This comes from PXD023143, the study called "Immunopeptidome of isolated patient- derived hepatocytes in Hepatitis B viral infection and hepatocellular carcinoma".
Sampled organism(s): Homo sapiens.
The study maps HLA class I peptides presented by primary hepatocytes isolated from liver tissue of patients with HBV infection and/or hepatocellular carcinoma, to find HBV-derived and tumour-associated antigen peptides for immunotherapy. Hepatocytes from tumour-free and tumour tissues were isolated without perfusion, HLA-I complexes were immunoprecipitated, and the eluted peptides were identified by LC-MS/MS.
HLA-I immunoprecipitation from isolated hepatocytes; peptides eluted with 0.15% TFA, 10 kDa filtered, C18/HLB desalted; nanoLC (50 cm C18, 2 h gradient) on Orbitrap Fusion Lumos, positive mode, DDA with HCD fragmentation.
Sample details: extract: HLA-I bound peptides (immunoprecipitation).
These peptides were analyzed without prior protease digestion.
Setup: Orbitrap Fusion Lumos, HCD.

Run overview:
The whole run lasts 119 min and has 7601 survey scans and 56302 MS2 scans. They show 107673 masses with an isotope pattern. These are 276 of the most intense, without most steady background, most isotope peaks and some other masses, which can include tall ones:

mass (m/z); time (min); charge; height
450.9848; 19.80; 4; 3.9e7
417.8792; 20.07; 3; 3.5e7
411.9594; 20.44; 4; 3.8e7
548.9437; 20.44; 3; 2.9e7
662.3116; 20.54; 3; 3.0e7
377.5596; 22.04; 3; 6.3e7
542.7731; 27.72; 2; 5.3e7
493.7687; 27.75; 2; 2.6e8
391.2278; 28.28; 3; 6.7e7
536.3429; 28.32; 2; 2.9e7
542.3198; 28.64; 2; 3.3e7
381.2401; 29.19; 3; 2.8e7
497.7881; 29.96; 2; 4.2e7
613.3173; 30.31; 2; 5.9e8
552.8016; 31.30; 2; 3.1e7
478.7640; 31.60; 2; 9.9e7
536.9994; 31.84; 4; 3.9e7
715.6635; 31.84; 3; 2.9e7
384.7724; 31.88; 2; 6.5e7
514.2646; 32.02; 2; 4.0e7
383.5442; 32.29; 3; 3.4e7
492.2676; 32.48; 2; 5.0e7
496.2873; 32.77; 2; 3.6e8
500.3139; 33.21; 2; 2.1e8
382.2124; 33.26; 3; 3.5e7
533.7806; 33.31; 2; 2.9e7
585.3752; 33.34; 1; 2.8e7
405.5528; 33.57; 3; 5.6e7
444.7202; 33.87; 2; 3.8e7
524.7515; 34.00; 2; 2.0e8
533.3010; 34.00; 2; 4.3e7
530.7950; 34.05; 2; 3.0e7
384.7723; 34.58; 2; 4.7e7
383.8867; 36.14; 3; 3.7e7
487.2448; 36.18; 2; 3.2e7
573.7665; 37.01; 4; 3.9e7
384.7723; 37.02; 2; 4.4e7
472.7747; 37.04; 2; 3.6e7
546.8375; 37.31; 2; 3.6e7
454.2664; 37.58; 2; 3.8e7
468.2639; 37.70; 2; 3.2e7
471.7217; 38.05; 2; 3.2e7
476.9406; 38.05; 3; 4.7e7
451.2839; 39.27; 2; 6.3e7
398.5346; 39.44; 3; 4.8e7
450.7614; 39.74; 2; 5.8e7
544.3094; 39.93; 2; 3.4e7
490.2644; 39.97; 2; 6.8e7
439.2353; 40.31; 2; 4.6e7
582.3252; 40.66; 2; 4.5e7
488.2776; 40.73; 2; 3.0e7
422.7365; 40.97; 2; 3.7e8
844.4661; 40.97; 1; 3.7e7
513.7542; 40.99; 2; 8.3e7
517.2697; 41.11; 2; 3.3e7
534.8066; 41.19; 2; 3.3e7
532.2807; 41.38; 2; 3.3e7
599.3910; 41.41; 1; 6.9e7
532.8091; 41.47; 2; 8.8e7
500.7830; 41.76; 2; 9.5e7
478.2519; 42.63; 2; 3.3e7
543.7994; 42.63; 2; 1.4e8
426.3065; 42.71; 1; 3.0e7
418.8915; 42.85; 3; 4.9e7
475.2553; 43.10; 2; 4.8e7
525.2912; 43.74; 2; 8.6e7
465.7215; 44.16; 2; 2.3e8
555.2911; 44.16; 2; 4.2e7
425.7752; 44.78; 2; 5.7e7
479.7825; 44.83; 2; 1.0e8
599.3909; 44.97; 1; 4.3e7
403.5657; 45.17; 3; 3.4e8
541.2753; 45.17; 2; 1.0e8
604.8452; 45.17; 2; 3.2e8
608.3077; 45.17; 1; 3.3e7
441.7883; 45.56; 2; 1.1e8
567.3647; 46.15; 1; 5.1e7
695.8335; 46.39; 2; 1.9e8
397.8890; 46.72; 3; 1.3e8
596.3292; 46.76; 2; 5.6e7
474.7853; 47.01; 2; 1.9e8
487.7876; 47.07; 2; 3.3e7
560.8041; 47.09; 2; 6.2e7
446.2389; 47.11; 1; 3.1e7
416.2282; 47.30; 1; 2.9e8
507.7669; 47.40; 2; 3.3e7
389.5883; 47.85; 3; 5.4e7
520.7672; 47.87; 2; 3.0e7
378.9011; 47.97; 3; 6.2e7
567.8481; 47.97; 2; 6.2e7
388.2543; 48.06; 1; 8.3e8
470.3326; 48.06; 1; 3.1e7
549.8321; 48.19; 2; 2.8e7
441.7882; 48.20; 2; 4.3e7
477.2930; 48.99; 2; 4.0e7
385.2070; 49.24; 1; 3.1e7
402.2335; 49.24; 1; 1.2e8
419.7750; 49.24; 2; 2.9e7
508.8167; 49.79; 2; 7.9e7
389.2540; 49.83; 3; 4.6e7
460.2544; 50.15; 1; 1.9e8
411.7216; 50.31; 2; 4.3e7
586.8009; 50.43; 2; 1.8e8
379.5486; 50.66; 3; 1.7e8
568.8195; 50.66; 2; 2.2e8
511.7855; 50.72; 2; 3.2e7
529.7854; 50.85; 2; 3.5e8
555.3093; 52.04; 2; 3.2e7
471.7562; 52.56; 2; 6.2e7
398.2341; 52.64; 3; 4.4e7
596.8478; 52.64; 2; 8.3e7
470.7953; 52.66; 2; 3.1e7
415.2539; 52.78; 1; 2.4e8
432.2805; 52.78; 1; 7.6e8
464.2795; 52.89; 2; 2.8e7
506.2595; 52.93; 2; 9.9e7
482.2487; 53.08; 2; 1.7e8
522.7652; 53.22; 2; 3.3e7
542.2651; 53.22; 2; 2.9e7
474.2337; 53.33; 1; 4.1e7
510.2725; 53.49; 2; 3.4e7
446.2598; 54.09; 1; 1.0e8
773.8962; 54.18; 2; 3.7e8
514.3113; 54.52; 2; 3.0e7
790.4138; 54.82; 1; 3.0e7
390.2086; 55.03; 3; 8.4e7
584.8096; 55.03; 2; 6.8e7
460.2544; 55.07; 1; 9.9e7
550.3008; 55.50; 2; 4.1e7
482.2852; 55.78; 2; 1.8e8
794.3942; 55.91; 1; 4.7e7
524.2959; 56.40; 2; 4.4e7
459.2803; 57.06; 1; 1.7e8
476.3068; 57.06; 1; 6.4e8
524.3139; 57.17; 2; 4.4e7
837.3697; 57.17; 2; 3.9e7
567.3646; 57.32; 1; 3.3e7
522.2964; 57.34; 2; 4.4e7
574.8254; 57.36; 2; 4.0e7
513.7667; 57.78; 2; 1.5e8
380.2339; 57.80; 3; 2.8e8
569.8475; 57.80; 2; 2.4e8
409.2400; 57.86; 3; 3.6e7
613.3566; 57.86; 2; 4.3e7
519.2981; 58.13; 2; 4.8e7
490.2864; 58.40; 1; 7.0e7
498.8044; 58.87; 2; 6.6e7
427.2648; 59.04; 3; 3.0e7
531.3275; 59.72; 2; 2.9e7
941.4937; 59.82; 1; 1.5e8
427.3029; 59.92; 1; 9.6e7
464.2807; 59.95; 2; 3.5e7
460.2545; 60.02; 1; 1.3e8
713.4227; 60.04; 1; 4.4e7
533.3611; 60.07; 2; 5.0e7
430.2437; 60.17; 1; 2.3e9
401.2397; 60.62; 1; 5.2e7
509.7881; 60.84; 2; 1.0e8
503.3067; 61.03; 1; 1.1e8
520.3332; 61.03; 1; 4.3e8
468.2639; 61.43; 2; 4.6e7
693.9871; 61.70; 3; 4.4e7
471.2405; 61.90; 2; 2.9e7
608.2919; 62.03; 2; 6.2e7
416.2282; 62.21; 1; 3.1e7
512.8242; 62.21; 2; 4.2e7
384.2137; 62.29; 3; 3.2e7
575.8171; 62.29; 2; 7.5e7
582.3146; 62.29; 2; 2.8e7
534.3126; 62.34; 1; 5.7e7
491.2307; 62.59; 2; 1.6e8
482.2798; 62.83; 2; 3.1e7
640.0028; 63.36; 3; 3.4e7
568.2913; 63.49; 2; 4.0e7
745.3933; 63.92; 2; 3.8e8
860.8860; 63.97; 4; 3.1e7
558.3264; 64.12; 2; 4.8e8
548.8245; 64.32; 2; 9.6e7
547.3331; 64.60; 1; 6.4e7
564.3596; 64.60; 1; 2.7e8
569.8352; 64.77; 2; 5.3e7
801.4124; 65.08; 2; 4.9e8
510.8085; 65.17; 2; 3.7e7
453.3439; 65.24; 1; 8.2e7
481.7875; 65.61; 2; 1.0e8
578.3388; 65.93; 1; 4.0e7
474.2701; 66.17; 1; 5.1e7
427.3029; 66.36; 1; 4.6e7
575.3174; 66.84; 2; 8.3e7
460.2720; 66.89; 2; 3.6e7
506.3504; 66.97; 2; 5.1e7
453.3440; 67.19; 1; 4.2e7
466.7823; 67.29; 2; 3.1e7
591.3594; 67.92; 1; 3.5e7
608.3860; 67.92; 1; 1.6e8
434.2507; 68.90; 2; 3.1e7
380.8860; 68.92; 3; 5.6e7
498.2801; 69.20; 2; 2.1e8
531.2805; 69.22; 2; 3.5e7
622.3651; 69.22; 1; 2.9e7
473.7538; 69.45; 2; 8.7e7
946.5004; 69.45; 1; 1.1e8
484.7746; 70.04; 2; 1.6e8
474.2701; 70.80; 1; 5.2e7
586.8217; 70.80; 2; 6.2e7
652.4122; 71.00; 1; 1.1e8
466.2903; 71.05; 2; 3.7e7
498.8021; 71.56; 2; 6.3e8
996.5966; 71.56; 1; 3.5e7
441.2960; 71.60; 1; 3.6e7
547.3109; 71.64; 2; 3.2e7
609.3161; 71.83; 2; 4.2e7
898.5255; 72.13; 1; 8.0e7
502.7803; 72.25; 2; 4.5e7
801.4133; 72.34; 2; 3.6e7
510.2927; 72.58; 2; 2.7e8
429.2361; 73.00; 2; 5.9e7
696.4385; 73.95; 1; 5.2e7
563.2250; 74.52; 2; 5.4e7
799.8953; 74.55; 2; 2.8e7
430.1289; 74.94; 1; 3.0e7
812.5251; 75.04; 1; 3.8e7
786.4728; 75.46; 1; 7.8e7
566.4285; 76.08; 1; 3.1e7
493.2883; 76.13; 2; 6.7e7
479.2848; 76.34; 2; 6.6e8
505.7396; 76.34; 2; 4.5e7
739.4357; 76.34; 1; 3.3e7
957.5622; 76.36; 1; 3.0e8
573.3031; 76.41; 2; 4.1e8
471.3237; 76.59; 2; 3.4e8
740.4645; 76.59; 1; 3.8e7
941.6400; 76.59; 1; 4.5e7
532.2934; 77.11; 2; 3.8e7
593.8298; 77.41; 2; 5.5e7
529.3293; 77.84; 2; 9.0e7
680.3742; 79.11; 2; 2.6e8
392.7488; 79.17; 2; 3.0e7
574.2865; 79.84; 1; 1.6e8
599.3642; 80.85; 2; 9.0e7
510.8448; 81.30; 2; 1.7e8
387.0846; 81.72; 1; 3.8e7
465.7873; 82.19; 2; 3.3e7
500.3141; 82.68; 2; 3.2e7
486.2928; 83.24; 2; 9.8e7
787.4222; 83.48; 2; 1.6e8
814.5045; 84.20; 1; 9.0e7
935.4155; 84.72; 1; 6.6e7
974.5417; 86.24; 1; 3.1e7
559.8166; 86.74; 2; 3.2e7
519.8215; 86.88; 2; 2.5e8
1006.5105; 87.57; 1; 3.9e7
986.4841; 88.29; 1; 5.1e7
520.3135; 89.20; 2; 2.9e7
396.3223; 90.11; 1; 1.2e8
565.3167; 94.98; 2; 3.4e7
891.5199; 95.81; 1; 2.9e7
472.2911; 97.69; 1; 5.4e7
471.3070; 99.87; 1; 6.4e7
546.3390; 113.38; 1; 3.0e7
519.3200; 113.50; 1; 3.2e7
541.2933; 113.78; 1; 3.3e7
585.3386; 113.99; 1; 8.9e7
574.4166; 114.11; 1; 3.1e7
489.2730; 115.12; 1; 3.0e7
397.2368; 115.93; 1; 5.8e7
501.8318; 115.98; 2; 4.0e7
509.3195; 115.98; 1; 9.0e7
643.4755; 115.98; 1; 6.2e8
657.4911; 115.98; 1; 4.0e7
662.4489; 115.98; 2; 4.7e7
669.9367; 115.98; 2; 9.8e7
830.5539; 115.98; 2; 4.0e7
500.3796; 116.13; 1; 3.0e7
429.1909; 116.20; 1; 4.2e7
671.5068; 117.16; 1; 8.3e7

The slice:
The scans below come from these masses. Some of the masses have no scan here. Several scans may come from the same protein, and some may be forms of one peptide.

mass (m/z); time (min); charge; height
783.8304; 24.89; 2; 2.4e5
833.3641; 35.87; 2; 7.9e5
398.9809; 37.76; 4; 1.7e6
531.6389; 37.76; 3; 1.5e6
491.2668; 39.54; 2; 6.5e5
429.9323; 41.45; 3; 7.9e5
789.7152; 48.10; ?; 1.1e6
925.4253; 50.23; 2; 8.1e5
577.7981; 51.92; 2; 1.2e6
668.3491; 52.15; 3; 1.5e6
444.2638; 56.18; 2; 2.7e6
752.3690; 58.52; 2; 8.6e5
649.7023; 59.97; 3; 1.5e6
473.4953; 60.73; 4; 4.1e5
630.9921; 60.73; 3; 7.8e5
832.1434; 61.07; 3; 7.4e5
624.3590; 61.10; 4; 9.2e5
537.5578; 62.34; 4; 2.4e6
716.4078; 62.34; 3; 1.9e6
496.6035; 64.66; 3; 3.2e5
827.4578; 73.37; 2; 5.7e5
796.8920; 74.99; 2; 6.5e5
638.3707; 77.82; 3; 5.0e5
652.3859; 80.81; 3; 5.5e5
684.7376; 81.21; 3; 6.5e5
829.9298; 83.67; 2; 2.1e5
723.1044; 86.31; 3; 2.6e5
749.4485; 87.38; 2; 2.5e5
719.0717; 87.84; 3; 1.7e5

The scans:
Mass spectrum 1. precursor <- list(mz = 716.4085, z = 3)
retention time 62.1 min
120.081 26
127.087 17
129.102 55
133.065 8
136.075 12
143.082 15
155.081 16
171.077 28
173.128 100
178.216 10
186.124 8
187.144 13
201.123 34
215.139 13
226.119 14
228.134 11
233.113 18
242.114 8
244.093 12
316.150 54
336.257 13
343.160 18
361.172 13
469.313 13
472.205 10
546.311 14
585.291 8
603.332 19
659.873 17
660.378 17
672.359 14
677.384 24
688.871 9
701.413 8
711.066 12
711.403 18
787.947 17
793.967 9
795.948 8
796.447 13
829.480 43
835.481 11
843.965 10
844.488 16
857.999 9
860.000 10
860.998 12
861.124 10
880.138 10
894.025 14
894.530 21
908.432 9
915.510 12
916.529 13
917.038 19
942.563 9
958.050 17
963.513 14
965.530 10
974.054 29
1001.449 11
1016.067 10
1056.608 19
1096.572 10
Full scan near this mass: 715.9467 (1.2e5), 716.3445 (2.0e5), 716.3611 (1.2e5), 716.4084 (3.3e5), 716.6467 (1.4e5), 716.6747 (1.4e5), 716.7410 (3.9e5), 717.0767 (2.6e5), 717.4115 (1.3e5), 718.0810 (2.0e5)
Best candidate: SIDLKDKYKNIGAKLVQDV
Confidence: high
Next best: none
Protein: 60 kDa heat shock protein, mitochondrial (HSPD1, P10809)
Ion assignments: 136.075 [immonium Y], 173.128 [a2], 201.123 [b2], 228.134 [int NI], 233.113 [y2], 244.093 [int QD], 316.150 [b3], 343.160 [y3-H2O], 361.172 [y3], 469.313 [int KLVQ], 546.311 [b9^2], 603.332 [b10^2], 659.873 [b11^2], 660.378 [b11^2 iso1], 672.359 [b6], 701.413 [y6], 787.947 [b14^2], 795.948 [y14^2], 796.447 [y14^2 iso1], 829.480 [y8], 835.481 [b15-H2O^2], 844.488 [b15^2], 860.000 [y15^2], 894.025 [b16^2], 894.530 [b16^2 iso1], 916.529 [y16^2], 917.038 [y16^2 iso1], 942.563 [y9], 958.050 [b17^2], 963.513 [b8], 965.530 [y17-NH3^2], 974.054 [y17^2], 1056.608 [y10]

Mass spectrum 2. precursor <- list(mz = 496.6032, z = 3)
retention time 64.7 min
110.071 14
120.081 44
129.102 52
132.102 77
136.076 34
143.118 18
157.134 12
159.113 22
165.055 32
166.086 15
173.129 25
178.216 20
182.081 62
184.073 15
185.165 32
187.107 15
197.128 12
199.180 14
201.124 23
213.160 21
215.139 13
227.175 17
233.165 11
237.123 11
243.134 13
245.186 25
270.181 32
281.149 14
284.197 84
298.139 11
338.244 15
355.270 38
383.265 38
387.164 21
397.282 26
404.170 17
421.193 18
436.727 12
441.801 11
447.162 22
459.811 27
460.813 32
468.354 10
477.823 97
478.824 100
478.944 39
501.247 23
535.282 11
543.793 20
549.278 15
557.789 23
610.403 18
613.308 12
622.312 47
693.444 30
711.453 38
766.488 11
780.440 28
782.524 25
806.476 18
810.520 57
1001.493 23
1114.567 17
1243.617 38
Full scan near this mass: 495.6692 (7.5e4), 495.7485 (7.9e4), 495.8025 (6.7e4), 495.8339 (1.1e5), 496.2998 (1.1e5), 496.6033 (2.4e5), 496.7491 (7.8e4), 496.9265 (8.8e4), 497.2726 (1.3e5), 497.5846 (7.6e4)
Best candidate: KDGKTLNDELEII
Confidence: fairly high
Next best: none
Protein: 60 kDa heat shock protein, mitochondrial (HSPD1, P10809)
Ion assignments: 132.102 [y1], 227.175 [y2-H2O], 245.186 [y2], 436.727 [b8^2], 501.247 [b9^2], 549.278 [b10-NH3^2], 557.789 [b10^2], 613.308 [b11-H2O^2], 622.312 [b11^2], 1001.493 [b9], 1114.567 [b10], 1243.617 [b11]

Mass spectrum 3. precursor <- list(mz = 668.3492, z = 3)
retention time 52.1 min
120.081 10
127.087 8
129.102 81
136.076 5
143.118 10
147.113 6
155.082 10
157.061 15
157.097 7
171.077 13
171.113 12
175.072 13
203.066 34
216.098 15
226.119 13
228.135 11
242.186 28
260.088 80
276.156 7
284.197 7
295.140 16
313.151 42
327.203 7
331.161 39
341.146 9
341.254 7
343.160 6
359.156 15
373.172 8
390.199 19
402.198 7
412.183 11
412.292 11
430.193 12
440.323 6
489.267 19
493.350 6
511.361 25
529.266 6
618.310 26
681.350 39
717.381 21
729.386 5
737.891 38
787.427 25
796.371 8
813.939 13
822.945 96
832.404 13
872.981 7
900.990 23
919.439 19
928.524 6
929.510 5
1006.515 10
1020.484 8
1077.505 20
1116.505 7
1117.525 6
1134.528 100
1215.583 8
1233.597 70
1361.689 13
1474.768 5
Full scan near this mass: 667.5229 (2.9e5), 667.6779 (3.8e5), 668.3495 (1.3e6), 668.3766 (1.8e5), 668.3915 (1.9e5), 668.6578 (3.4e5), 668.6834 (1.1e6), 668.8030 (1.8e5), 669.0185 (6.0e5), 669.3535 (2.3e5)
Best candidate: SDGVAVLKVGGTSDVEVNEK
Confidence: high
Next best: none
Protein: 60 kDa heat shock protein, mitochondrial (HSPD1, P10809)
Ion assignments: 129.102 [y1-H2O], 143.118 [int VA-CO], 147.113 [y1], 157.097 [int GV], 171.113 [int VA], 175.072 [a2], 203.066 [b2], 216.098 [int GGT], 228.135 [int GVA], 242.186 [int LK], 260.088 [b3], 276.156 [y2], 284.197 [int AVL], 327.203 [int GVAV], 331.161 [a4], 341.146 [b4-H2O], 341.254 [int VLK], 343.160 [int EVN], 359.156 [b4], 373.172 [y3-NH3], 390.199 [y3], 402.198 [a5], 412.183 [b5-H2O], 412.292 [int AVLK], 430.193 [b5], 440.323 [int VLKV], 489.267 [y4], 529.266 [b6], 618.310 [y5], 681.350 [y13^2], 717.381 [y6], 737.891 [y14^2], 787.427 [y15^2], 813.939 [y16-H2O^2], 822.945 [y16^2], 832.404 [y7], 900.990 [y18^2], 919.439 [y8], 1020.484 [y9], 1077.505 [y10], 1134.528 [y11], 1215.583 [y12-H2O], 1233.597 [y12], 1361.689 [y13], 1474.768 [y14]

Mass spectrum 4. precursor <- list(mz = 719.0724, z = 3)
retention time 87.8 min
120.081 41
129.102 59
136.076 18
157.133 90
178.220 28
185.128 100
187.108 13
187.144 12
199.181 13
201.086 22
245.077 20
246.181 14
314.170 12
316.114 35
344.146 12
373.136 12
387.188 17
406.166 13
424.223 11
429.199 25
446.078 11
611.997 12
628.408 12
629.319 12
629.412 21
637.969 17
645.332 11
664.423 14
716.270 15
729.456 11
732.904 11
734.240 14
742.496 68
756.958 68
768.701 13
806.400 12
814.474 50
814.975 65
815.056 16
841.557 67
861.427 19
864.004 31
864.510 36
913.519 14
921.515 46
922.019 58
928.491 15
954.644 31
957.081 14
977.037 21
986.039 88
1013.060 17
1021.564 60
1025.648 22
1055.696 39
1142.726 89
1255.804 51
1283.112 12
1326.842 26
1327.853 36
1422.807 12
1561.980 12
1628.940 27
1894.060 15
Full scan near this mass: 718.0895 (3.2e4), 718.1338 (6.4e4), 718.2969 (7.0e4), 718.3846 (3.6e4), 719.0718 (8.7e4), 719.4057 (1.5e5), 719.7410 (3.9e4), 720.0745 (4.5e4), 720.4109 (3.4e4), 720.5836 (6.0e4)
Best candidate: IAEDVDGEALSTLVLNRLKV
Confidence: high
Next best: none
Protein: 60 kDa heat shock protein, mitochondrial (HSPD1, P10809)
Ion assignments: 157.133 [a2], 185.128 [b2], 201.086 [int AE], 245.077 [int ED], 246.181 [y2], 314.170 [b3], 316.114 [int AED], 344.146 [int EDV], 373.136 [int DGEA], 429.199 [b4], 628.408 [y11^2], 629.412 [y5], 742.496 [y6], 756.958 [y14^2], 814.474 [y15^2], 814.975 [y15^2 iso1], 841.557 [y7], 864.004 [y16^2], 864.510 [y16^2 iso1], 921.515 [y17^2], 922.019 [y17^2 iso1], 954.644 [y8], 977.037 [y18-H2O^2], 986.039 [y18^2], 1013.060 [y19-NH3^2], 1021.564 [y19^2], 1055.696 [y9], 1142.726 [y10], 1255.804 [y11], 1326.842 [y12], 1327.853 [y12 iso1]

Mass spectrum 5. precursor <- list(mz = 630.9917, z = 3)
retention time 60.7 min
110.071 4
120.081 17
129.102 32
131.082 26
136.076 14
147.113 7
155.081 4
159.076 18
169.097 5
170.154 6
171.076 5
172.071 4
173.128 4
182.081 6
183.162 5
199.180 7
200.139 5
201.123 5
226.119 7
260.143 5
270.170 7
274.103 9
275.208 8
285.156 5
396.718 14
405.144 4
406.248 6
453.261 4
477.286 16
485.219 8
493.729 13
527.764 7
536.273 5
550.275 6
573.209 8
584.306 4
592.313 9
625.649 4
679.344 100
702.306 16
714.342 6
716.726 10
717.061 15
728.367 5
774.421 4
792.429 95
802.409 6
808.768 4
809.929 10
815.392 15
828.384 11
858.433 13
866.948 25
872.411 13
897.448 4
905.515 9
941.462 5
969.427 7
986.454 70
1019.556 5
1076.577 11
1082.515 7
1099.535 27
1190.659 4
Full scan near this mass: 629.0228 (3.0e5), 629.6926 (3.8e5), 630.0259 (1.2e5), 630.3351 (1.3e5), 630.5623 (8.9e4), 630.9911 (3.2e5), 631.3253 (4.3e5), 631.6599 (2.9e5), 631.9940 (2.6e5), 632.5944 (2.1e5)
Best candidate: SANGDKEIGNIISDAMKK
Confidence: high
Next best: none
Protein: 60 kDa heat shock protein, mitochondrial (HSPD1, P10809)
Ion assignments: 129.102 [y1-H2O], 131.082 [a2], 147.113 [y1], 159.076 [b2], 172.071 [int NG], 173.128 [int IS-CO], 201.123 [int IS], 260.143 [int MK], 274.103 [int SDA], 275.208 [y2], 285.156 [int IGN], 396.718 [y7^2], 405.144 [int SDAM], 406.248 [y3], 453.261 [y8^2], 477.286 [y4], 485.219 [b10-NH3^2], 493.729 [b10^2], 550.275 [b11^2], 592.313 [y5], 679.344 [y6], 702.306 [b7], 774.421 [y7-H2O], 792.429 [y7], 809.929 [y15^2], 815.392 [b8], 858.433 [y16-NH3^2], 866.948 [y16^2], 872.411 [b9], 905.515 [y8], 969.427 [b10-NH3], 986.454 [b10], 1019.556 [y9], 1076.577 [y10], 1082.515 [b11-NH3], 1099.535 [b11]

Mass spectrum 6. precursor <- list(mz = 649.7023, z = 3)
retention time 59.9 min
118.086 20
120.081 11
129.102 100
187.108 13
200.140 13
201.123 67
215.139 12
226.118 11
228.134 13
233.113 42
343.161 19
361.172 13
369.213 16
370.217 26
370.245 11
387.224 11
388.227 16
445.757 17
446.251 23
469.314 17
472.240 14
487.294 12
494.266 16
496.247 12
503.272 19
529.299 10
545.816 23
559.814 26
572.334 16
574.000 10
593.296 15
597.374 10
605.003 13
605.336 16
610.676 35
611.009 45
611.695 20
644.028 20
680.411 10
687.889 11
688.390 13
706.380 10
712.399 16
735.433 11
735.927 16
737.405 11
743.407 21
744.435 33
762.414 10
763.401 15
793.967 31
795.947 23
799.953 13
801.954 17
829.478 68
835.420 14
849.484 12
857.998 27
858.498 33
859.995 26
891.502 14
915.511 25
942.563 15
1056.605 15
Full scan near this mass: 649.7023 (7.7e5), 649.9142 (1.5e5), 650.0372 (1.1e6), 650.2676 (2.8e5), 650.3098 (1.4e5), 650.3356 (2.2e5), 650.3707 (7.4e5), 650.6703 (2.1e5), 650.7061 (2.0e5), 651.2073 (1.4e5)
Compared with scan 1, the neutral mass is about 200.12 Da lighter. Shared peaks include scan 1's y2, y3, y8, y9, y10, y14^2 and y15^2. Moved by the same mass, divided by the ion's charge: scan 1's b6 to 472.240 (b4 here), b8 to 763.401 (b6 here), b9^2 to 446.251 (b7^2 here), b10^2 to 503.272 (b8^2 here), b11^2 to 559.814 (b9^2 here).
Best candidate: DLKDKYKNIGAKLVQDV
Confidence: high
Next best: none
Protein: 60 kDa heat shock protein, mitochondrial (HSPD1, P10809)
Ion assignments: 118.086 [y1], 200.140 [int AK], 201.123 [a2], 228.134 [int NI], 233.113 [y2], 343.161 [y3-H2O], 361.172 [y3], 370.245 [int IGAK], 446.251 [b7^2], 469.314 [int KLVQ], 472.240 [b4], 494.266 [b8-H2O^2], 503.272 [b8^2], 559.814 [b9^2], 644.028 [prec-NH3^3], 687.889 [b12^2], 688.390 [b12^2 iso1], 735.433 [b13-H2O^2], 744.435 [b13^2], 763.401 [b6], 793.967 [b14^2], 795.947 [y14^2], 829.478 [y8], 849.484 [b15-NH3^2], 857.998 [b15^2], 858.498 [b15^2 iso1], 859.995 [y15^2], 891.502 [b7], 915.511 [b16^2], 942.563 [y9], 1056.605 [y10]

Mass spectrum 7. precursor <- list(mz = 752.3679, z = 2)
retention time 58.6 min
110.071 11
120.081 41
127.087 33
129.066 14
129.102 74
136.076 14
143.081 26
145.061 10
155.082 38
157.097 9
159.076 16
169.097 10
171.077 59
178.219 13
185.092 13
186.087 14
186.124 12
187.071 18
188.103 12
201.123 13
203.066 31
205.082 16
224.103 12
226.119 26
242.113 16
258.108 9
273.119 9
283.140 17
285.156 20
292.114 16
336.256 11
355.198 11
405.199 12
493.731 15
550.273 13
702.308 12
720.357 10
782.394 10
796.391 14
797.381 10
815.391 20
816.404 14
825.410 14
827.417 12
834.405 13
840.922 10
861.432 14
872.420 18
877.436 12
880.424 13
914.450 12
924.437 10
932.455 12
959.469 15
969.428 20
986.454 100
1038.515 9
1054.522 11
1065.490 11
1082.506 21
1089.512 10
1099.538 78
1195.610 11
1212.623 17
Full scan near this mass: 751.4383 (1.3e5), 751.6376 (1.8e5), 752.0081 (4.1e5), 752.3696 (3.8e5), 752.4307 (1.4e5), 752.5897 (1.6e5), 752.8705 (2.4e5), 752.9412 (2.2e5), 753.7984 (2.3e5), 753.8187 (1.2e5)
Against scan 5, the neutral mass is about 387.23 Da lighter. The peaks in common include that scan's b2, b7, b8, b10, b10^2, b11 and b11^2. Shifted by that mass: that scan's y5 to 205.082 (y2 here), y6 to 292.114 (y3 here), y7 to 405.199 (y4 here).
Best candidate: SANGDKEIGNIISDA
Confidence: high
Next best: none
Protein: 60 kDa heat shock protein, mitochondrial (HSPD1, P10809)
Ion assignments: 159.076 [b2], 187.071 [y2-H2O], 205.082 [y2], 273.119 [b3], 285.156 [int IGN], 292.114 [y3], 405.199 [y4], 493.731 [b10^2], 550.273 [b11^2], 702.308 [b7], 797.381 [b8-H2O], 815.391 [b8], 914.450 [y9-NH3], 969.428 [b10-NH3], 986.454 [b10], 1082.506 [b11-NH3], 1099.538 [b11], 1212.623 [b12]

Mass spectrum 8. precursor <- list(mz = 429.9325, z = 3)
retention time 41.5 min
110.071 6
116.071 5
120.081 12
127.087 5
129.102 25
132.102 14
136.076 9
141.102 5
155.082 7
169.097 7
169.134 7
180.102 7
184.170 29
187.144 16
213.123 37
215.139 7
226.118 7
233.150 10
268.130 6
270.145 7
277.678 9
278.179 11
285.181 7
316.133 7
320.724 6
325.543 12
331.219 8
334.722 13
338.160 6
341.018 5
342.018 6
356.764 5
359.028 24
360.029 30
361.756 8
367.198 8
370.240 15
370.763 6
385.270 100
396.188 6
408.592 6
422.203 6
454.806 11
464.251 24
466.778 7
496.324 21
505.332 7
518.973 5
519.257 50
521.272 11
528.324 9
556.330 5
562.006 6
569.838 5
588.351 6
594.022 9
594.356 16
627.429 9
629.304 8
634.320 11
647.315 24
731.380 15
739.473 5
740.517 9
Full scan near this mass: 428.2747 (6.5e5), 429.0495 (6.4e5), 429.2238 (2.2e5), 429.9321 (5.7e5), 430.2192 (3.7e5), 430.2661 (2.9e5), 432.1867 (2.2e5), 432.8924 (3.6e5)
Best candidate: KRTLKIPAM[+15.9949]TI
Confidence: fairly high
Next best: none
Protein: 60 kDa heat shock protein, mitochondrial (HSPD1, P10809)
Ion assignments: 132.102 [y1], 215.139 [y2-H2O], 233.150 [y2], 361.756 [b6-H2O^2], 370.763 [b6^2], 454.806 [b8^2], 528.324 [b9^2], 569.838 [b10-H2O^2], 627.429 [b5], 740.517 [b6]

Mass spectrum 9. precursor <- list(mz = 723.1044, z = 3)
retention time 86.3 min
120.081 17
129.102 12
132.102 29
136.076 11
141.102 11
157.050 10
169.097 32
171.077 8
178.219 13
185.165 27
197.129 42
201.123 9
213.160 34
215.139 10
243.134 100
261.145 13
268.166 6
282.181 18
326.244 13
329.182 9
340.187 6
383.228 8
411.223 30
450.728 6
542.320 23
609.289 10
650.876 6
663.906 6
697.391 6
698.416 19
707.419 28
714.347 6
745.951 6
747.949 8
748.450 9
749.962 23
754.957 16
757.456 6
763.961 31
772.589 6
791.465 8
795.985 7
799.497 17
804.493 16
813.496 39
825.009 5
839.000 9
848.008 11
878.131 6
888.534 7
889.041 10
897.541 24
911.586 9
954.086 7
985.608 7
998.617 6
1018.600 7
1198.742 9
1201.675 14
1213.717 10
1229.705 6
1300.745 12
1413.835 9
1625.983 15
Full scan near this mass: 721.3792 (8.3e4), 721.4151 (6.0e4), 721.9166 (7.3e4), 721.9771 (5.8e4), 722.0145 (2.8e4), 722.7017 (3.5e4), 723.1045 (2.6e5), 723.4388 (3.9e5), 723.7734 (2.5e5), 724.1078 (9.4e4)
Best candidate: VLLSEKKISSIQSIVPALEI
Confidence: high
Next best: none
Protein: 60 kDa heat shock protein, mitochondrial (HSPD1, P10809)
Ion assignments: 132.102 [y1], 141.102 [int PA-CO], 169.097 [int PA], 185.165 [a2], 197.129 [int VP], 201.123 [int LS], 213.160 [b2], 243.134 [y2-H2O], 261.145 [y2], 268.166 [int VPA], 282.181 [int PAL], 326.244 [b3], 329.182 [int SIQ], 411.223 [int PALE], 542.320 [b5], 663.906 [b12^2], 698.416 [b13-H2O^2], 707.419 [b13^2], 754.957 [b14-H2O^2], 763.961 [b14^2], 804.493 [b15-H2O^2], 813.496 [b15^2], 888.534 [b17-H2O^2], 889.041 [b17-H2O^2 iso1], 897.541 [b17^2], 911.586 [b8], 954.086 [b18^2], 998.617 [b9], 1018.600 [b19^2], 1198.742 [b11], 1413.835 [b13], 1625.983 [b15]

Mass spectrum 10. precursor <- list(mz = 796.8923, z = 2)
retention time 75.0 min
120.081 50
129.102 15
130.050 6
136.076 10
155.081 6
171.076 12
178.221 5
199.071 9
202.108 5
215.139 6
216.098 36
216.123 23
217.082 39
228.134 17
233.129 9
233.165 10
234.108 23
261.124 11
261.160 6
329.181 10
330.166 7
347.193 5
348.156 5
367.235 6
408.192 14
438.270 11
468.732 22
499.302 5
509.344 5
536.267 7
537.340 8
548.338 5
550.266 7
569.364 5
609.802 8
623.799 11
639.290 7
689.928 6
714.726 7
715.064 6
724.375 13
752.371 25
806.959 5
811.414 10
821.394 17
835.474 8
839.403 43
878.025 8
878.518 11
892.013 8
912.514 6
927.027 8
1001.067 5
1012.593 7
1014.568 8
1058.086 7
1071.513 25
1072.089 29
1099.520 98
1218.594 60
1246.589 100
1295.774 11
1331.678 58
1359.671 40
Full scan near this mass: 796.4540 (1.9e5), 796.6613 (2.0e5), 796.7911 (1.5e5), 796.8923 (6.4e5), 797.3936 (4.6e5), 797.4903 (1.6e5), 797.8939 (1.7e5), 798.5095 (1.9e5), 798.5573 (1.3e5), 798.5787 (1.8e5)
Best candidate: FDRGYISPYFINT
Confidence: high
Next best: none
Protein: 60 kDa heat shock protein, mitochondrial (HSPD1, P10809)
Ion assignments: 120.081 [immonium F], 136.076 [immonium Y], 216.098 [y2-H2O], 217.082 [y2-NH3], 228.134 [int IN], 233.129 [int PY-CO], 233.165 [int FI-CO], 234.108 [y2], 261.124 [int PY], 261.160 [int FI], 329.181 [y3-H2O], 330.166 [y3-NH3], 347.193 [y3], 348.156 [int SPY], 408.192 [int PYF], 468.732 [b8^2], 550.266 [b9^2], 623.799 [b10^2], 639.290 [b5], 724.375 [a6], 752.371 [b6], 811.414 [a7], 821.394 [b7-H2O], 839.403 [b7], 1099.520 [b9], 1218.594 [a10], 1246.589 [b10], 1331.678 [a11], 1359.671 [b11]

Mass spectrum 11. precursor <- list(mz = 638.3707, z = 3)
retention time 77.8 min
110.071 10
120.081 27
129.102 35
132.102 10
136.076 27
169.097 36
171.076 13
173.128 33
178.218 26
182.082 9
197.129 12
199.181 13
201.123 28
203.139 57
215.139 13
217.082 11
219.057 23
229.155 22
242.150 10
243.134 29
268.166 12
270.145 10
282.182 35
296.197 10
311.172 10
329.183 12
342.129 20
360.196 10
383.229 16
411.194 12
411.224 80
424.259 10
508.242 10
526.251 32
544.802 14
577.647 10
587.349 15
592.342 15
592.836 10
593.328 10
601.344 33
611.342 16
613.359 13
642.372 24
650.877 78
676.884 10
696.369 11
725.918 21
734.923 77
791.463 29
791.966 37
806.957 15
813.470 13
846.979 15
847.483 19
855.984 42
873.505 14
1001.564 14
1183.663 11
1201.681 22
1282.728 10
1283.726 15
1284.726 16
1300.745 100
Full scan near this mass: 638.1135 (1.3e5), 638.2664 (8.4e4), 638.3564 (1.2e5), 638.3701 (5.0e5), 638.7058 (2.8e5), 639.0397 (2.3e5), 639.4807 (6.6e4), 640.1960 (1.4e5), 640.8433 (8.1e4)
Best candidate: SEKKISSIQSIVPALEIA
Confidence: high
Next best: none
Protein: 60 kDa heat shock protein, mitochondrial (HSPD1, P10809)
Ion assignments: 169.097 [int PA], 173.128 [int IS-CO], 197.129 [int VP], 201.123 [int IS], 203.139 [y2], 215.139 [int LE-CO], 217.082 [b2], 242.150 [int IQ], 243.134 [int LE], 268.166 [int VPA], 282.182 [int PAL], 311.172 [int SIQ-H2O], 329.183 [int SIQ], 411.224 [int PALE], 544.802 [b10^2], 592.342 [b11-H2O^2], 592.836 [b11-NH3^2], 601.344 [b11^2], 613.359 [y6], 650.877 [b12^2], 725.918 [b14-H2O^2], 734.923 [b14^2], 791.463 [b15^2], 791.966 [b15^2 iso1], 846.979 [b16-H2O^2], 847.483 [b16-H2O^2 iso1], 855.984 [b16^2], 873.505 [b8], 1001.564 [b9], 1183.663 [b11-H2O], 1201.681 [b11], 1282.728 [b12-H2O], 1283.726 [b12-NH3], 1284.726 [b12-NH3 iso1], 1300.745 [b12]

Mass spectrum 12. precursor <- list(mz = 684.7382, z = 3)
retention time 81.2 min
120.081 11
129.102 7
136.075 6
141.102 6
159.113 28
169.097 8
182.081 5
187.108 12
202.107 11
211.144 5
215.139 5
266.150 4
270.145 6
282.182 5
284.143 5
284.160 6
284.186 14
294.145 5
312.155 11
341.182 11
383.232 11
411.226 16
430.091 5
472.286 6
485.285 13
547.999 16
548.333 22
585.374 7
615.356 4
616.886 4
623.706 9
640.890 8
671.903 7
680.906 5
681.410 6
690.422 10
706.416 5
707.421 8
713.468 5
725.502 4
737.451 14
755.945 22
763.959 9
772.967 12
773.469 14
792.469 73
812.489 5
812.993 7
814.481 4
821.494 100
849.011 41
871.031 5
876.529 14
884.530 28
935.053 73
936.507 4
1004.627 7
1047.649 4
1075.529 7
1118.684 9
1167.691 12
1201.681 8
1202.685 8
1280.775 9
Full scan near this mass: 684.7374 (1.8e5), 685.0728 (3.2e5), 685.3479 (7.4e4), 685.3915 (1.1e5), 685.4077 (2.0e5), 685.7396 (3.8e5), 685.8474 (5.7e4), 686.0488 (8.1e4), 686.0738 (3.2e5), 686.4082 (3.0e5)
Best candidate: [-17.0265]-QSIVPALEIANAHRKPLVI
Confidence: fairly high
Next best: none
Protein: 60 kDa heat shock protein, mitochondrial (HSPD1, P10809)
Ion assignments: 282.182 [int PAL], 284.160 [a3], 294.145 [b3-H2O], 312.155 [b3], 383.232 [a4], 411.226 [b4], 671.903 [y12-H2O^2], 680.906 [y12^2], 681.410 [y12^2 iso1], 725.502 [y6], 737.451 [y13^2], 763.959 [y14-H2O^2], 772.967 [y14^2], 773.469 [y14^2 iso1], 812.489 [y15-H2O^2], 812.993 [y15-NH3^2], 821.494 [y15^2], 871.031 [y16^2], 1047.649 [y9], 1118.684 [y10]

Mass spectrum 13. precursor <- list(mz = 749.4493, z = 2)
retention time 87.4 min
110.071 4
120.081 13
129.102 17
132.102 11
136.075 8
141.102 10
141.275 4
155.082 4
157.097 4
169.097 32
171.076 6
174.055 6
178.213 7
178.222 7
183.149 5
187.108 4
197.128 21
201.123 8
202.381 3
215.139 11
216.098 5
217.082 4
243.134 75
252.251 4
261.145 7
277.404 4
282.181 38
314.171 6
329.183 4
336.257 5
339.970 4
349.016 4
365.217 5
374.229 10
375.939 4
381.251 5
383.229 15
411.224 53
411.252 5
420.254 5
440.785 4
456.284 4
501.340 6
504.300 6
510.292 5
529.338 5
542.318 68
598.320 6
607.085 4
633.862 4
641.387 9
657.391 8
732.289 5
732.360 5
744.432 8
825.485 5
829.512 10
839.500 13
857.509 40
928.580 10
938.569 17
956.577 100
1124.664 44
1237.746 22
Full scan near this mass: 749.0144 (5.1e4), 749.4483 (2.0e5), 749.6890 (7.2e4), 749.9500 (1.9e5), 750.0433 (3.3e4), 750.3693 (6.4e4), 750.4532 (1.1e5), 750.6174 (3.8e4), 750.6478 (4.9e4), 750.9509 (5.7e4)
Against scan 9, this peptide measures about 669.41 Da lighter. The peaks in common include that scan's y1 and y2. Moved by the same mass: that scan's b11 to 529.338 (b5 here), b13 to 744.432 (b7 here), b15 to 956.577 (b9 here).
Best candidate: KISSIQSIVPALEI
Confidence: high
Next best: none
Protein: 60 kDa heat shock protein, mitochondrial (HSPD1, P10809)
Ion assignments: 132.102 [y1], 141.102 [int PA-CO], 169.097 [int PA], 197.128 [int VP], 201.123 [int IS], 216.098 [int QS], 243.134 [y2-H2O], 261.145 [y2], 282.181 [int PAL], 314.171 [int ALE], 329.183 [int SIQ], 374.229 [y3], 381.251 [int IVPA], 411.224 [int PALE], 420.254 [b8-H2O^2], 501.340 [a5], 529.338 [b5], 542.318 [y5], 641.387 [y6], 657.391 [b6], 744.432 [b7], 829.512 [a8], 839.500 [b8-H2O], 857.509 [b8], 928.580 [a9], 938.569 [b9-H2O], 956.577 [b9], 1124.664 [b11], 1237.746 [b12]

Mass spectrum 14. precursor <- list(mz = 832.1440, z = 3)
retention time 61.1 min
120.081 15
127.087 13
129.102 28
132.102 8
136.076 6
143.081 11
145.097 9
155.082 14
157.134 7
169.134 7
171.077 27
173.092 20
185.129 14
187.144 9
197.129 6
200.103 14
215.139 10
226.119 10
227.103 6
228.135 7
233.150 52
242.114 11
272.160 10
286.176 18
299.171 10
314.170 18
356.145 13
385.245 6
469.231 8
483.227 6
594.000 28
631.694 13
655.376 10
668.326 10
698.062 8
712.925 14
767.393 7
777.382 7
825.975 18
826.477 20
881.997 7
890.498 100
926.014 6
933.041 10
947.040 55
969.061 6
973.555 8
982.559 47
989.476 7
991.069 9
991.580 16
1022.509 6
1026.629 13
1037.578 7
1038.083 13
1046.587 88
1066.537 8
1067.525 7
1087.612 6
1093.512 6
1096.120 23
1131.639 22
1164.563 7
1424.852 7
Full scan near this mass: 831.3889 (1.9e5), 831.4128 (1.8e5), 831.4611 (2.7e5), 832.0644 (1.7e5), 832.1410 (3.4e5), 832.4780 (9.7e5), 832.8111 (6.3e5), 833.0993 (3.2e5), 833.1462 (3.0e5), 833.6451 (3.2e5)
Best candidate: IAELKKQSKPVTTPEEIAQVATI
Confidence: high
Next best: none
Protein: 60 kDa heat shock protein, mitochondrial (HSPD1, P10809)
Ion assignments: 132.102 [y1], 145.097 [int AT-CO], 155.082 [int AT-H2O], 157.134 [a2], 169.134 [int PV-CO], 173.092 [int AT], 185.129 [b2], 197.129 [int PV], 200.103 [int AQ], 215.139 [y2-H2O], 227.103 [int PE], 228.135 [int QV], 233.150 [y2], 272.160 [int VAT], 286.176 [a3], 299.171 [int AQV], 314.170 [b3], 356.145 [int PEE], 385.245 [y4-H2O], 469.231 [int PEEI], 668.326 [int PEEIAQ], 712.925 [b13^2], 825.975 [b15^2], 826.477 [b15^2 iso1], 890.498 [b16^2], 947.040 [b17^2], 973.555 [b18-H2O^2], 982.559 [b18^2], 1026.629 [b9], 1037.578 [b19-H2O^2], 1038.083 [b19-NH3^2], 1046.587 [b19^2], 1087.612 [b20-NH3^2], 1096.120 [b20^2], 1131.639 [b21^2], 1424.852 [b13]

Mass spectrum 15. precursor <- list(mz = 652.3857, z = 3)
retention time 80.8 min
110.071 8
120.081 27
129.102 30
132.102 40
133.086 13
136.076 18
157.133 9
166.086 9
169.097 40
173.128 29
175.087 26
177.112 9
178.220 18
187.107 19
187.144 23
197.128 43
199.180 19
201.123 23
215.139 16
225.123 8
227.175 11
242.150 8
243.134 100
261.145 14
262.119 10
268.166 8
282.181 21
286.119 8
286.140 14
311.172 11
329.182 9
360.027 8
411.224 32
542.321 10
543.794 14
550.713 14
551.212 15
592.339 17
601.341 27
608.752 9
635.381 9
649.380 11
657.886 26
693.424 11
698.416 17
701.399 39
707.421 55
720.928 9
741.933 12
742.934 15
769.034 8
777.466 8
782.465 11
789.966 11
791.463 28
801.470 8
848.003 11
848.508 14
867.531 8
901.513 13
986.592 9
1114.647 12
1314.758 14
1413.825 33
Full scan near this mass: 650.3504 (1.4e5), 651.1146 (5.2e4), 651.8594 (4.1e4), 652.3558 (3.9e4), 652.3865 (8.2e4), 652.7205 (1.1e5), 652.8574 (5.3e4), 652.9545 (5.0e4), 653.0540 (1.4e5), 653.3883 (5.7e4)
Compared with scan 9, the neutral mass is about 212.16 Da lighter. The peaks in common include that scan's y1 and y2. Moved by the same mass, divided by the ion's charge: scan 9's b11 to 986.592 (b9 here), b13^2 to 601.341 (b11^2 here), b14^2 to 657.886 (b12^2 here), b15 to 1413.825 (b13 here), b15^2 to 707.421 (b13^2 here).
Best candidate: LSEKKISSIQSIVPALEI
Confidence: high
Next best: none
Protein: 60 kDa heat shock protein, mitochondrial (HSPD1, P10809)
Ion assignments: 132.102 [y1], 169.097 [int PA], 173.128 [a2], 197.128 [int VP], 201.123 [b2], 242.150 [int IQ], 243.134 [y2-H2O], 261.145 [y2], 268.166 [int VPA], 282.181 [int PAL], 311.172 [int SIQ-H2O], 329.182 [int SIQ], 411.224 [int PALE], 542.321 [y5], 592.339 [b11-H2O^2], 601.341 [b11^2], 649.380 [b12-NH3^2], 657.886 [b12^2], 698.416 [b13-H2O^2], 707.421 [b13^2], 782.465 [b15-H2O^2], 791.463 [b15^2], 848.003 [b16^2], 848.508 [b16^2 iso1], 986.592 [b9], 1114.647 [b10], 1314.758 [b12], 1413.825 [b13]

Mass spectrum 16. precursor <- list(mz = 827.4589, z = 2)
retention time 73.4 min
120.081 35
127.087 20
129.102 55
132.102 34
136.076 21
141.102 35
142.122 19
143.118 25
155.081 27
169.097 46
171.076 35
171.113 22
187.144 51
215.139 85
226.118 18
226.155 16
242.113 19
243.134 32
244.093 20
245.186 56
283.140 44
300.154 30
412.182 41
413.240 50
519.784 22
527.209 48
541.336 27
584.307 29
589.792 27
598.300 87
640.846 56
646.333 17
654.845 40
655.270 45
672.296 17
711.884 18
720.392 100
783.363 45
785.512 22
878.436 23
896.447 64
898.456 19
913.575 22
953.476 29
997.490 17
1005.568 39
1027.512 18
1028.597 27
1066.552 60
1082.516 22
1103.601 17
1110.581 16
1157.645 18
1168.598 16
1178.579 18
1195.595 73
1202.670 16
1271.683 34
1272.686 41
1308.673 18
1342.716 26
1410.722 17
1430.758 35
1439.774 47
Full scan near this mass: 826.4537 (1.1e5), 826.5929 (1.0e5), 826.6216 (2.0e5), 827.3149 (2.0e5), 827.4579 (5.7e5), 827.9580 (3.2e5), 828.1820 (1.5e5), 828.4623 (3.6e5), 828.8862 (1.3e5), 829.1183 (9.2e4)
Best candidate: LTPANEDQKIGIEII
Confidence: high
Next best: none
Protein: 60 kDa heat shock protein, mitochondrial (HSPD1, P10809)
Ion assignments: 132.102 [y1], 187.144 [a2], 215.139 [b2], 245.186 [y2], 283.140 [int PAN], 300.154 [int GIE], 412.182 [int PANE], 413.240 [int IGIE], 527.209 [int PANED], 584.307 [b11^2], 640.846 [b12^2], 655.270 [int PANEDQ], 711.884 [y13-NH3^2], 720.392 [y13^2], 785.512 [y7], 913.575 [y8], 997.490 [b9], 1028.597 [y9], 1110.581 [b10], 1157.645 [y10], 1271.683 [y11], 1272.686 [y11 iso1], 1342.716 [y12], 1439.774 [y13]

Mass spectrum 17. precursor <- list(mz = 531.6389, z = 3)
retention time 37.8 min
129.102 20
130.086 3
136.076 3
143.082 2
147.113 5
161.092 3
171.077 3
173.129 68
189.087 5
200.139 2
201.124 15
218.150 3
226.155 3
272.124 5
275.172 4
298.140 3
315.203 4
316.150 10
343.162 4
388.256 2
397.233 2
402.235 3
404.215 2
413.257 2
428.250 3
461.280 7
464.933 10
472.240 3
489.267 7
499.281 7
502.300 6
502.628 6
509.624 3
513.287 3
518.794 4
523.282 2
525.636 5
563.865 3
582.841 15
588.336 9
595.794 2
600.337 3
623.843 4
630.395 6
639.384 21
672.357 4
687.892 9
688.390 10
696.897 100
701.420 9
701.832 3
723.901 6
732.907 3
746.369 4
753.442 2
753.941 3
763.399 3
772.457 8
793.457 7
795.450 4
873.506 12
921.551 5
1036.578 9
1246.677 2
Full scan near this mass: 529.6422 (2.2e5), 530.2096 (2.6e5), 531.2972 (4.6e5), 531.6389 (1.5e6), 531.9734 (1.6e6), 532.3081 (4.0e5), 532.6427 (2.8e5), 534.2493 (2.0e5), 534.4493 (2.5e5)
Relative to scan 1, this peptide measures about 554.31 Da lighter. Shared peaks include that scan's b2, b3 and b6. Shifted by that mass, divided by the ion's charge: scan 1's y8 to 275.172 (y3 here), y9 to 388.256 (y4 here), y10 to 502.300 (y5 here), y14^2 to 518.794 (y9^2 here), y15^2 to 582.841 (y10^2 here).
Best candidate: SIDLKDKYKNIGAK
Confidence: high
Next best: none
Protein: 60 kDa heat shock protein, mitochondrial (HSPD1, P10809)
Ion assignments: 129.102 [y1-H2O], 130.086 [y1-NH3], 136.076 [immonium Y], 147.113 [y1], 173.129 [a2], 200.139 [y2-H2O], 201.124 [b2], 218.150 [y2], 275.172 [y3], 298.140 [b3-H2O], 316.150 [b3], 388.256 [y4], 397.233 [y7^2], 461.280 [y8^2], 464.933 [y12^3], 472.240 [int DLKD], 502.300 [y5], 502.628 [y13^3], 518.794 [y9^2], 525.636 [prec-H2O^3], 582.841 [y10^2], 630.395 [y6], 639.384 [y11^2], 672.357 [b6], 687.892 [y12-H2O^2], 688.390 [b12^2], 696.897 [y12^2], 723.901 [b13^2], 753.442 [y13^2], 753.941 [y13^2 iso1], 793.457 [y7], 921.551 [y8], 1036.578 [y9]

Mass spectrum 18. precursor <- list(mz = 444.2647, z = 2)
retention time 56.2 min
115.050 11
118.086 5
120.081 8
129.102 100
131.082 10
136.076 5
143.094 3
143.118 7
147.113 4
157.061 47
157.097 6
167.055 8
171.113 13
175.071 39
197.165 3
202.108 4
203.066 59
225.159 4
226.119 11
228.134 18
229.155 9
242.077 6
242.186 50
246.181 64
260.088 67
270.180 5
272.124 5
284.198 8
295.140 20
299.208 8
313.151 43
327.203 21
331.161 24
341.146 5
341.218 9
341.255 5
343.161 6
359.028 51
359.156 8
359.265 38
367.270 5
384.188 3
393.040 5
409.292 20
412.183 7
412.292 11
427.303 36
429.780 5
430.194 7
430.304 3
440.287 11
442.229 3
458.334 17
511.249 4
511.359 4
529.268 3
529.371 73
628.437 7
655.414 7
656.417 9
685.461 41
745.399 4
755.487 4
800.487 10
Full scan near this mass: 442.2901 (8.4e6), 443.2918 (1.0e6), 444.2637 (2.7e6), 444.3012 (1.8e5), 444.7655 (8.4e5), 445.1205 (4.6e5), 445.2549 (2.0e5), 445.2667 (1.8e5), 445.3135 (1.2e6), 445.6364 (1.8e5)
Compared with scan 3, this peptide measures about 1115.51 Da lighter. Shared peaks include that scan's b2, b3, b4 and b5. Shifted by that mass: that scan's y12 to 118.086 (y1 here), y13 to 246.181 (y2 here), y14 to 359.265 (y3 here).
Best candidate: SDGVAVLKV
Confidence: high
Next best: none
Protein: 60 kDa heat shock protein, mitochondrial (HSPD1, P10809)
Ion assignments: 118.086 [y1], 129.102 [int GV-CO], 143.118 [int VA-CO], 157.097 [int GV], 171.113 [int VA], 175.071 [a2], 203.066 [b2], 228.134 [int GVA], 229.155 [y2-NH3], 242.077 [b3-H2O], 242.186 [int LK], 246.181 [y2], 260.088 [b3], 270.180 [int VAV], 272.124 [int DGV], 284.198 [int AVL], 327.203 [int GVAV], 331.161 [a4], 341.146 [b4-H2O], 341.255 [y3-H2O], 343.161 [int DGVA], 359.156 [b4], 359.265 [y3], 412.183 [b5-H2O], 412.292 [int AVLK], 430.194 [b5], 458.334 [y4], 511.249 [b6-H2O], 529.371 [y5], 628.437 [y6], 685.461 [y7], 800.487 [y8]

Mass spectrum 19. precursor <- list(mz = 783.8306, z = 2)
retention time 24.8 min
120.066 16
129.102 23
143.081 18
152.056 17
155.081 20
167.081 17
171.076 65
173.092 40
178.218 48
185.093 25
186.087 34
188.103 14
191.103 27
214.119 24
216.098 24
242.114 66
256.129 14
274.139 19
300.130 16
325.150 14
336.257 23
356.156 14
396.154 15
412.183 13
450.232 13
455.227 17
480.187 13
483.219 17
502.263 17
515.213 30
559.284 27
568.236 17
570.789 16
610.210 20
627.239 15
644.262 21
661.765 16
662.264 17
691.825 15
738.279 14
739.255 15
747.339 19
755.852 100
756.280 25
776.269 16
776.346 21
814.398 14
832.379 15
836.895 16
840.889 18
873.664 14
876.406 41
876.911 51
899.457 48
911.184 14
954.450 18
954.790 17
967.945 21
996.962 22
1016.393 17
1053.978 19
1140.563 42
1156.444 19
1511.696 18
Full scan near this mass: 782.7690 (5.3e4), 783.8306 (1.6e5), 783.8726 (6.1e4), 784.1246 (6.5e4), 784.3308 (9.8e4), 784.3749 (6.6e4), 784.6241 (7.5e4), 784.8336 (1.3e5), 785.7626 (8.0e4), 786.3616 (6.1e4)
Best candidate: ANNTNEEAGDGTTTAT
Confidence: fairly high
Next best: none
Protein: 60 kDa heat shock protein, mitochondrial (HSPD1, P10809)
Ion assignments: 120.066 [y1], 173.092 [y2-H2O], 186.087 [b2], 191.103 [y2], 274.139 [y3-H2O], 300.130 [b3], 627.239 [b6-NH3], 644.262 [b6], 756.280 [b7-NH3], 776.346 [y9-H2O], 1016.393 [b10], 1156.444 [b12-H2O]

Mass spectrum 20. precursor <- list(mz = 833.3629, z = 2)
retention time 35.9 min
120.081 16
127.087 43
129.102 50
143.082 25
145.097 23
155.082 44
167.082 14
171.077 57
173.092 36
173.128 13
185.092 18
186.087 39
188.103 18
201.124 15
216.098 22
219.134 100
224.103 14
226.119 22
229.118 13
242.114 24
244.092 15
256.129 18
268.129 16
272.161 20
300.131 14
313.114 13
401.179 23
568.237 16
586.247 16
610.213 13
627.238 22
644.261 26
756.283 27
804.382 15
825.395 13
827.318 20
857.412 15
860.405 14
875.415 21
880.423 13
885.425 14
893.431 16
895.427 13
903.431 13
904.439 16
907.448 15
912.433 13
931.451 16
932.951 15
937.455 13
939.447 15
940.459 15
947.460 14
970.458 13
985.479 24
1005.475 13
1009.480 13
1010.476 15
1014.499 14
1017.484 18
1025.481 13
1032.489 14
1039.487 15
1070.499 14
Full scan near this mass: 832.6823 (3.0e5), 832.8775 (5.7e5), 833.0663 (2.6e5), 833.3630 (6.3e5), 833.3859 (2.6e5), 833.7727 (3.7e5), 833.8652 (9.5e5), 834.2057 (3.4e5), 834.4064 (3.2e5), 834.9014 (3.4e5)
Against scan 19, the neutral mass is about 99.06 Da heavier. The peaks in common include that scan's b2, b3 and b6. Moved by the same mass: that scan's y1 to 219.134 (y2 here).
Best candidate: ANNTNEEAGDGTTTATV
Confidence: fairly high
Next best: none
Protein: 60 kDa heat shock protein, mitochondrial (HSPD1, P10809)
Ion assignments: 186.087 [b2], 201.124 [y2-H2O], 219.134 [y2], 244.092 [int AGD], 272.161 [y3-H2O], 300.131 [b3], 401.179 [b4], 627.238 [b6-NH3], 644.261 [b6], 756.283 [b7-NH3], 827.318 [b8-NH3], 875.415 [y10-H2O], 893.431 [y10]

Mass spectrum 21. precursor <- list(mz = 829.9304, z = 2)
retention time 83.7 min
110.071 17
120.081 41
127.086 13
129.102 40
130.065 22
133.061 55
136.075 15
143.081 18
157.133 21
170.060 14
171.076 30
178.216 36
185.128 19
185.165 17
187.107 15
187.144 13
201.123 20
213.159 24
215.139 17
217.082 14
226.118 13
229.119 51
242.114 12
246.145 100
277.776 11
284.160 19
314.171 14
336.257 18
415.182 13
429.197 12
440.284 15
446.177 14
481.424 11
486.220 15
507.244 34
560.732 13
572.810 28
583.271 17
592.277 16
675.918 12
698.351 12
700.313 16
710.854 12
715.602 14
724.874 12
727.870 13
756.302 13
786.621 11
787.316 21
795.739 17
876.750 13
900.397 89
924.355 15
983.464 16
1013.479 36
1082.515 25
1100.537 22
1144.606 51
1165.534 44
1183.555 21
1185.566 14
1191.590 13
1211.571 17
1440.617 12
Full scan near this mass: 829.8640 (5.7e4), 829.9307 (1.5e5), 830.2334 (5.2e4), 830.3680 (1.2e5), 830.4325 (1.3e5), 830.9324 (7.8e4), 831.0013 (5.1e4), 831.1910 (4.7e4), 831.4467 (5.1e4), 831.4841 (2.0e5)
Relative to scan 4, this peptide measures about 496.35 Da lighter. Recurring here: scan 4's b2, b3 and b4. Moved by the same mass: that scan's y5 to 133.061 (y1 here), y6 to 246.145 (y2 here).
Best candidate: IAEDVDGEALSTLVLN
Confidence: high
Next best: none
Protein: 60 kDa heat shock protein, mitochondrial (HSPD1, P10809)
Ion assignments: 133.061 [y1], 157.133 [a2], 185.128 [b2], 229.119 [y2-NH3], 246.145 [y2], 314.171 [b3], 415.182 [int AEDV], 429.197 [b4], 440.284 [y4-H2O], 700.313 [b7], 900.397 [b9], 1013.479 [b10], 1183.555 [b12-H2O]

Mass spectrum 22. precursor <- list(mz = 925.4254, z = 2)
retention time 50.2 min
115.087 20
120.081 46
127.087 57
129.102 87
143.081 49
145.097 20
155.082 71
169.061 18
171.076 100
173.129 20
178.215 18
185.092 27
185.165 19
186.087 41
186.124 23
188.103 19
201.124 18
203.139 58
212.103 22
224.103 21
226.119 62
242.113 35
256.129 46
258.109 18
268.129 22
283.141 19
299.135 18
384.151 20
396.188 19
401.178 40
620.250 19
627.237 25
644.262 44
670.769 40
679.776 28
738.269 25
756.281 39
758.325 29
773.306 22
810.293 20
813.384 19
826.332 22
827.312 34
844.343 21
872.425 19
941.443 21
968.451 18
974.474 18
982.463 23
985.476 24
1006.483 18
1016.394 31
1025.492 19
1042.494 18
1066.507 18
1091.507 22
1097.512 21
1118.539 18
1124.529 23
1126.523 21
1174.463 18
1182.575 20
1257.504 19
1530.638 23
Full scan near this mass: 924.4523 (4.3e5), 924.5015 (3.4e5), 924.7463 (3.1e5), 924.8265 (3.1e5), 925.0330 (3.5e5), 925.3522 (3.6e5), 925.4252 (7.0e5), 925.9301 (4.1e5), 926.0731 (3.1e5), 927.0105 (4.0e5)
Relative to scan 20, the neutral mass is about 184.12 Da heavier. The peaks in common include scan 20's b2, b4 and b6.
Best candidate: ANNTNEEAGDGTTTATVLA
Confidence: fairly high
Next best: none
Protein: 60 kDa heat shock protein, mitochondrial (HSPD1, P10809)
Ion assignments: 169.061 [b2-NH3], 186.087 [b2], 203.139 [y2], 258.109 [int EAG], 384.151 [b4-NH3], 401.178 [b4], 627.237 [b6-NH3], 644.262 [b6], 756.281 [b7-NH3], 773.306 [b7], 826.332 [b8-H2O], 827.312 [b8-NH3], 844.343 [b8], 1016.394 [b10], 1174.463 [b12], 1257.504 [b13-H2O], 1530.638 [b16-H2O]

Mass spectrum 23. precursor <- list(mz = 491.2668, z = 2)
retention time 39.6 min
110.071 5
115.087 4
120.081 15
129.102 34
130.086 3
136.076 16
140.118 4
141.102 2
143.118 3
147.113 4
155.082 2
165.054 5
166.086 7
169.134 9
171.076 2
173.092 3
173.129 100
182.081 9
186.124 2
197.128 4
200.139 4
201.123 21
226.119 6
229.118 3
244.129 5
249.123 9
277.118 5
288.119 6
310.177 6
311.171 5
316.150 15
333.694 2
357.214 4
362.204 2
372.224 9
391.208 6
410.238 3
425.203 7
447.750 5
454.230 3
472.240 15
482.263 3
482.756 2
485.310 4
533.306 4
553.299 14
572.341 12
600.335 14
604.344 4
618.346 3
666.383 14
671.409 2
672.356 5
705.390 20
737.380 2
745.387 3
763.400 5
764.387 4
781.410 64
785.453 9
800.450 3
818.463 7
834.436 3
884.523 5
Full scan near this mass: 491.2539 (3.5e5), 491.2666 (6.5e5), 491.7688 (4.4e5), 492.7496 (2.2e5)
Against scan 17, this peptide measures about 611.38 Da lighter. Shared peaks include scan 17's b2, b3 and b6. Moved by the same mass, divided by the ion's charge: that scan's y7 to 182.081 (y1 here), y8 to 310.177 (y2 here), y9 to 425.203 (y3 here), y11^2 to 333.694 (y5^2 here), y12^2 to 391.208 (y6^2 here).
Best candidate: SIDLKDKY
Confidence: high
Next best: none
Protein: 60 kDa heat shock protein, mitochondrial (HSPD1, P10809)
Ion assignments: 136.076 [immonium Y], 173.129 [a2], 182.081 [y1], 201.123 [b2], 229.118 [int ID], 244.129 [int KD], 310.177 [y2], 316.150 [b3], 333.694 [y5^2], 357.214 [int DLK], 372.224 [int KDK], 391.208 [y6^2], 425.203 [y3], 447.750 [y7^2], 472.240 [int DLKD], 482.263 [prec-H2O^2], 482.756 [prec-NH3^2], 485.310 [int LKDK], 553.299 [y4], 666.383 [y5], 672.356 [b6], 763.400 [y6-H2O], 764.387 [y6-NH3], 781.410 [y6], 800.450 [b7]

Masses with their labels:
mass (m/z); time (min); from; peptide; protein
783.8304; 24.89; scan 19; ANNTNEEAGDGTTTAT; HSPD1
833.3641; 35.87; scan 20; ANNTNEEAGDGTTTATV; HSPD1
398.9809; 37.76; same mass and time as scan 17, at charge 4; SIDLKDKYKNIGAK; HSPD1
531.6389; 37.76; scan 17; SIDLKDKYKNIGAK; HSPD1
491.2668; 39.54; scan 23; SIDLKDKY; HSPD1
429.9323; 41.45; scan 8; KRTLKIPAM[+15.9949]TI; HSPD1
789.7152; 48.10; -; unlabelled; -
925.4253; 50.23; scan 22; ANNTNEEAGDGTTTATVLA; HSPD1
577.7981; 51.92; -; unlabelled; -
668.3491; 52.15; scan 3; SDGVAVLKVGGTSDVEVNEK; HSPD1
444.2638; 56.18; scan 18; SDGVAVLKV; HSPD1
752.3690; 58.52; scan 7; SANGDKEIGNIISDA; HSPD1
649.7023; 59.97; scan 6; DLKDKYKNIGAKLVQDV; HSPD1
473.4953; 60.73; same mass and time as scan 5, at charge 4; SANGDKEIGNIISDAMKK; HSPD1
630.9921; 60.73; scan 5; SANGDKEIGNIISDAMKK; HSPD1
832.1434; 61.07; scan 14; IAELKKQSKPVTTPEEIAQVATI; HSPD1
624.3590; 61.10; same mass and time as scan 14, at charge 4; IAELKKQSKPVTTPEEIAQVATI; HSPD1
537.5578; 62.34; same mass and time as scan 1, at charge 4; SIDLKDKYKNIGAKLVQDV; HSPD1
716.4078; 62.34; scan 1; SIDLKDKYKNIGAKLVQDV; HSPD1
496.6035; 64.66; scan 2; KDGKTLNDELEII; HSPD1
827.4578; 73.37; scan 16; LTPANEDQKIGIEII; HSPD1
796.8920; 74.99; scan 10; FDRGYISPYFINT; HSPD1
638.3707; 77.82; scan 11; SEKKISSIQSIVPALEIA; HSPD1
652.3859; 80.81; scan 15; LSEKKISSIQSIVPALEI; HSPD1
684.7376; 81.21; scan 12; [-17.0265]-QSIVPALEIANAHRKPLVI; HSPD1
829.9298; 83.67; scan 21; IAEDVDGEALSTLVLN; HSPD1
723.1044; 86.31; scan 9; VLLSEKKISSIQSIVPALEI; HSPD1
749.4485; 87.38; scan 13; KISSIQSIVPALEI; HSPD1
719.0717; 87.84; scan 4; IAEDVDGEALSTLVLNRLKV; HSPD1

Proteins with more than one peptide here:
- Scans 1, 2, 3, 4, 5, 6, 7, 8, 9, 10, 11, 12, 13, 14, 15, 16, 17, 18, 19, 20, 21, 22 and 23: 23 peptides of 60 kDa heat shock protein, mitochondrial (HSPD1, P10809). These scans cover residues 83-120, 152-192, 202-214, 219-231, 244-293, 398-417 and 454-479 of its 573 residues.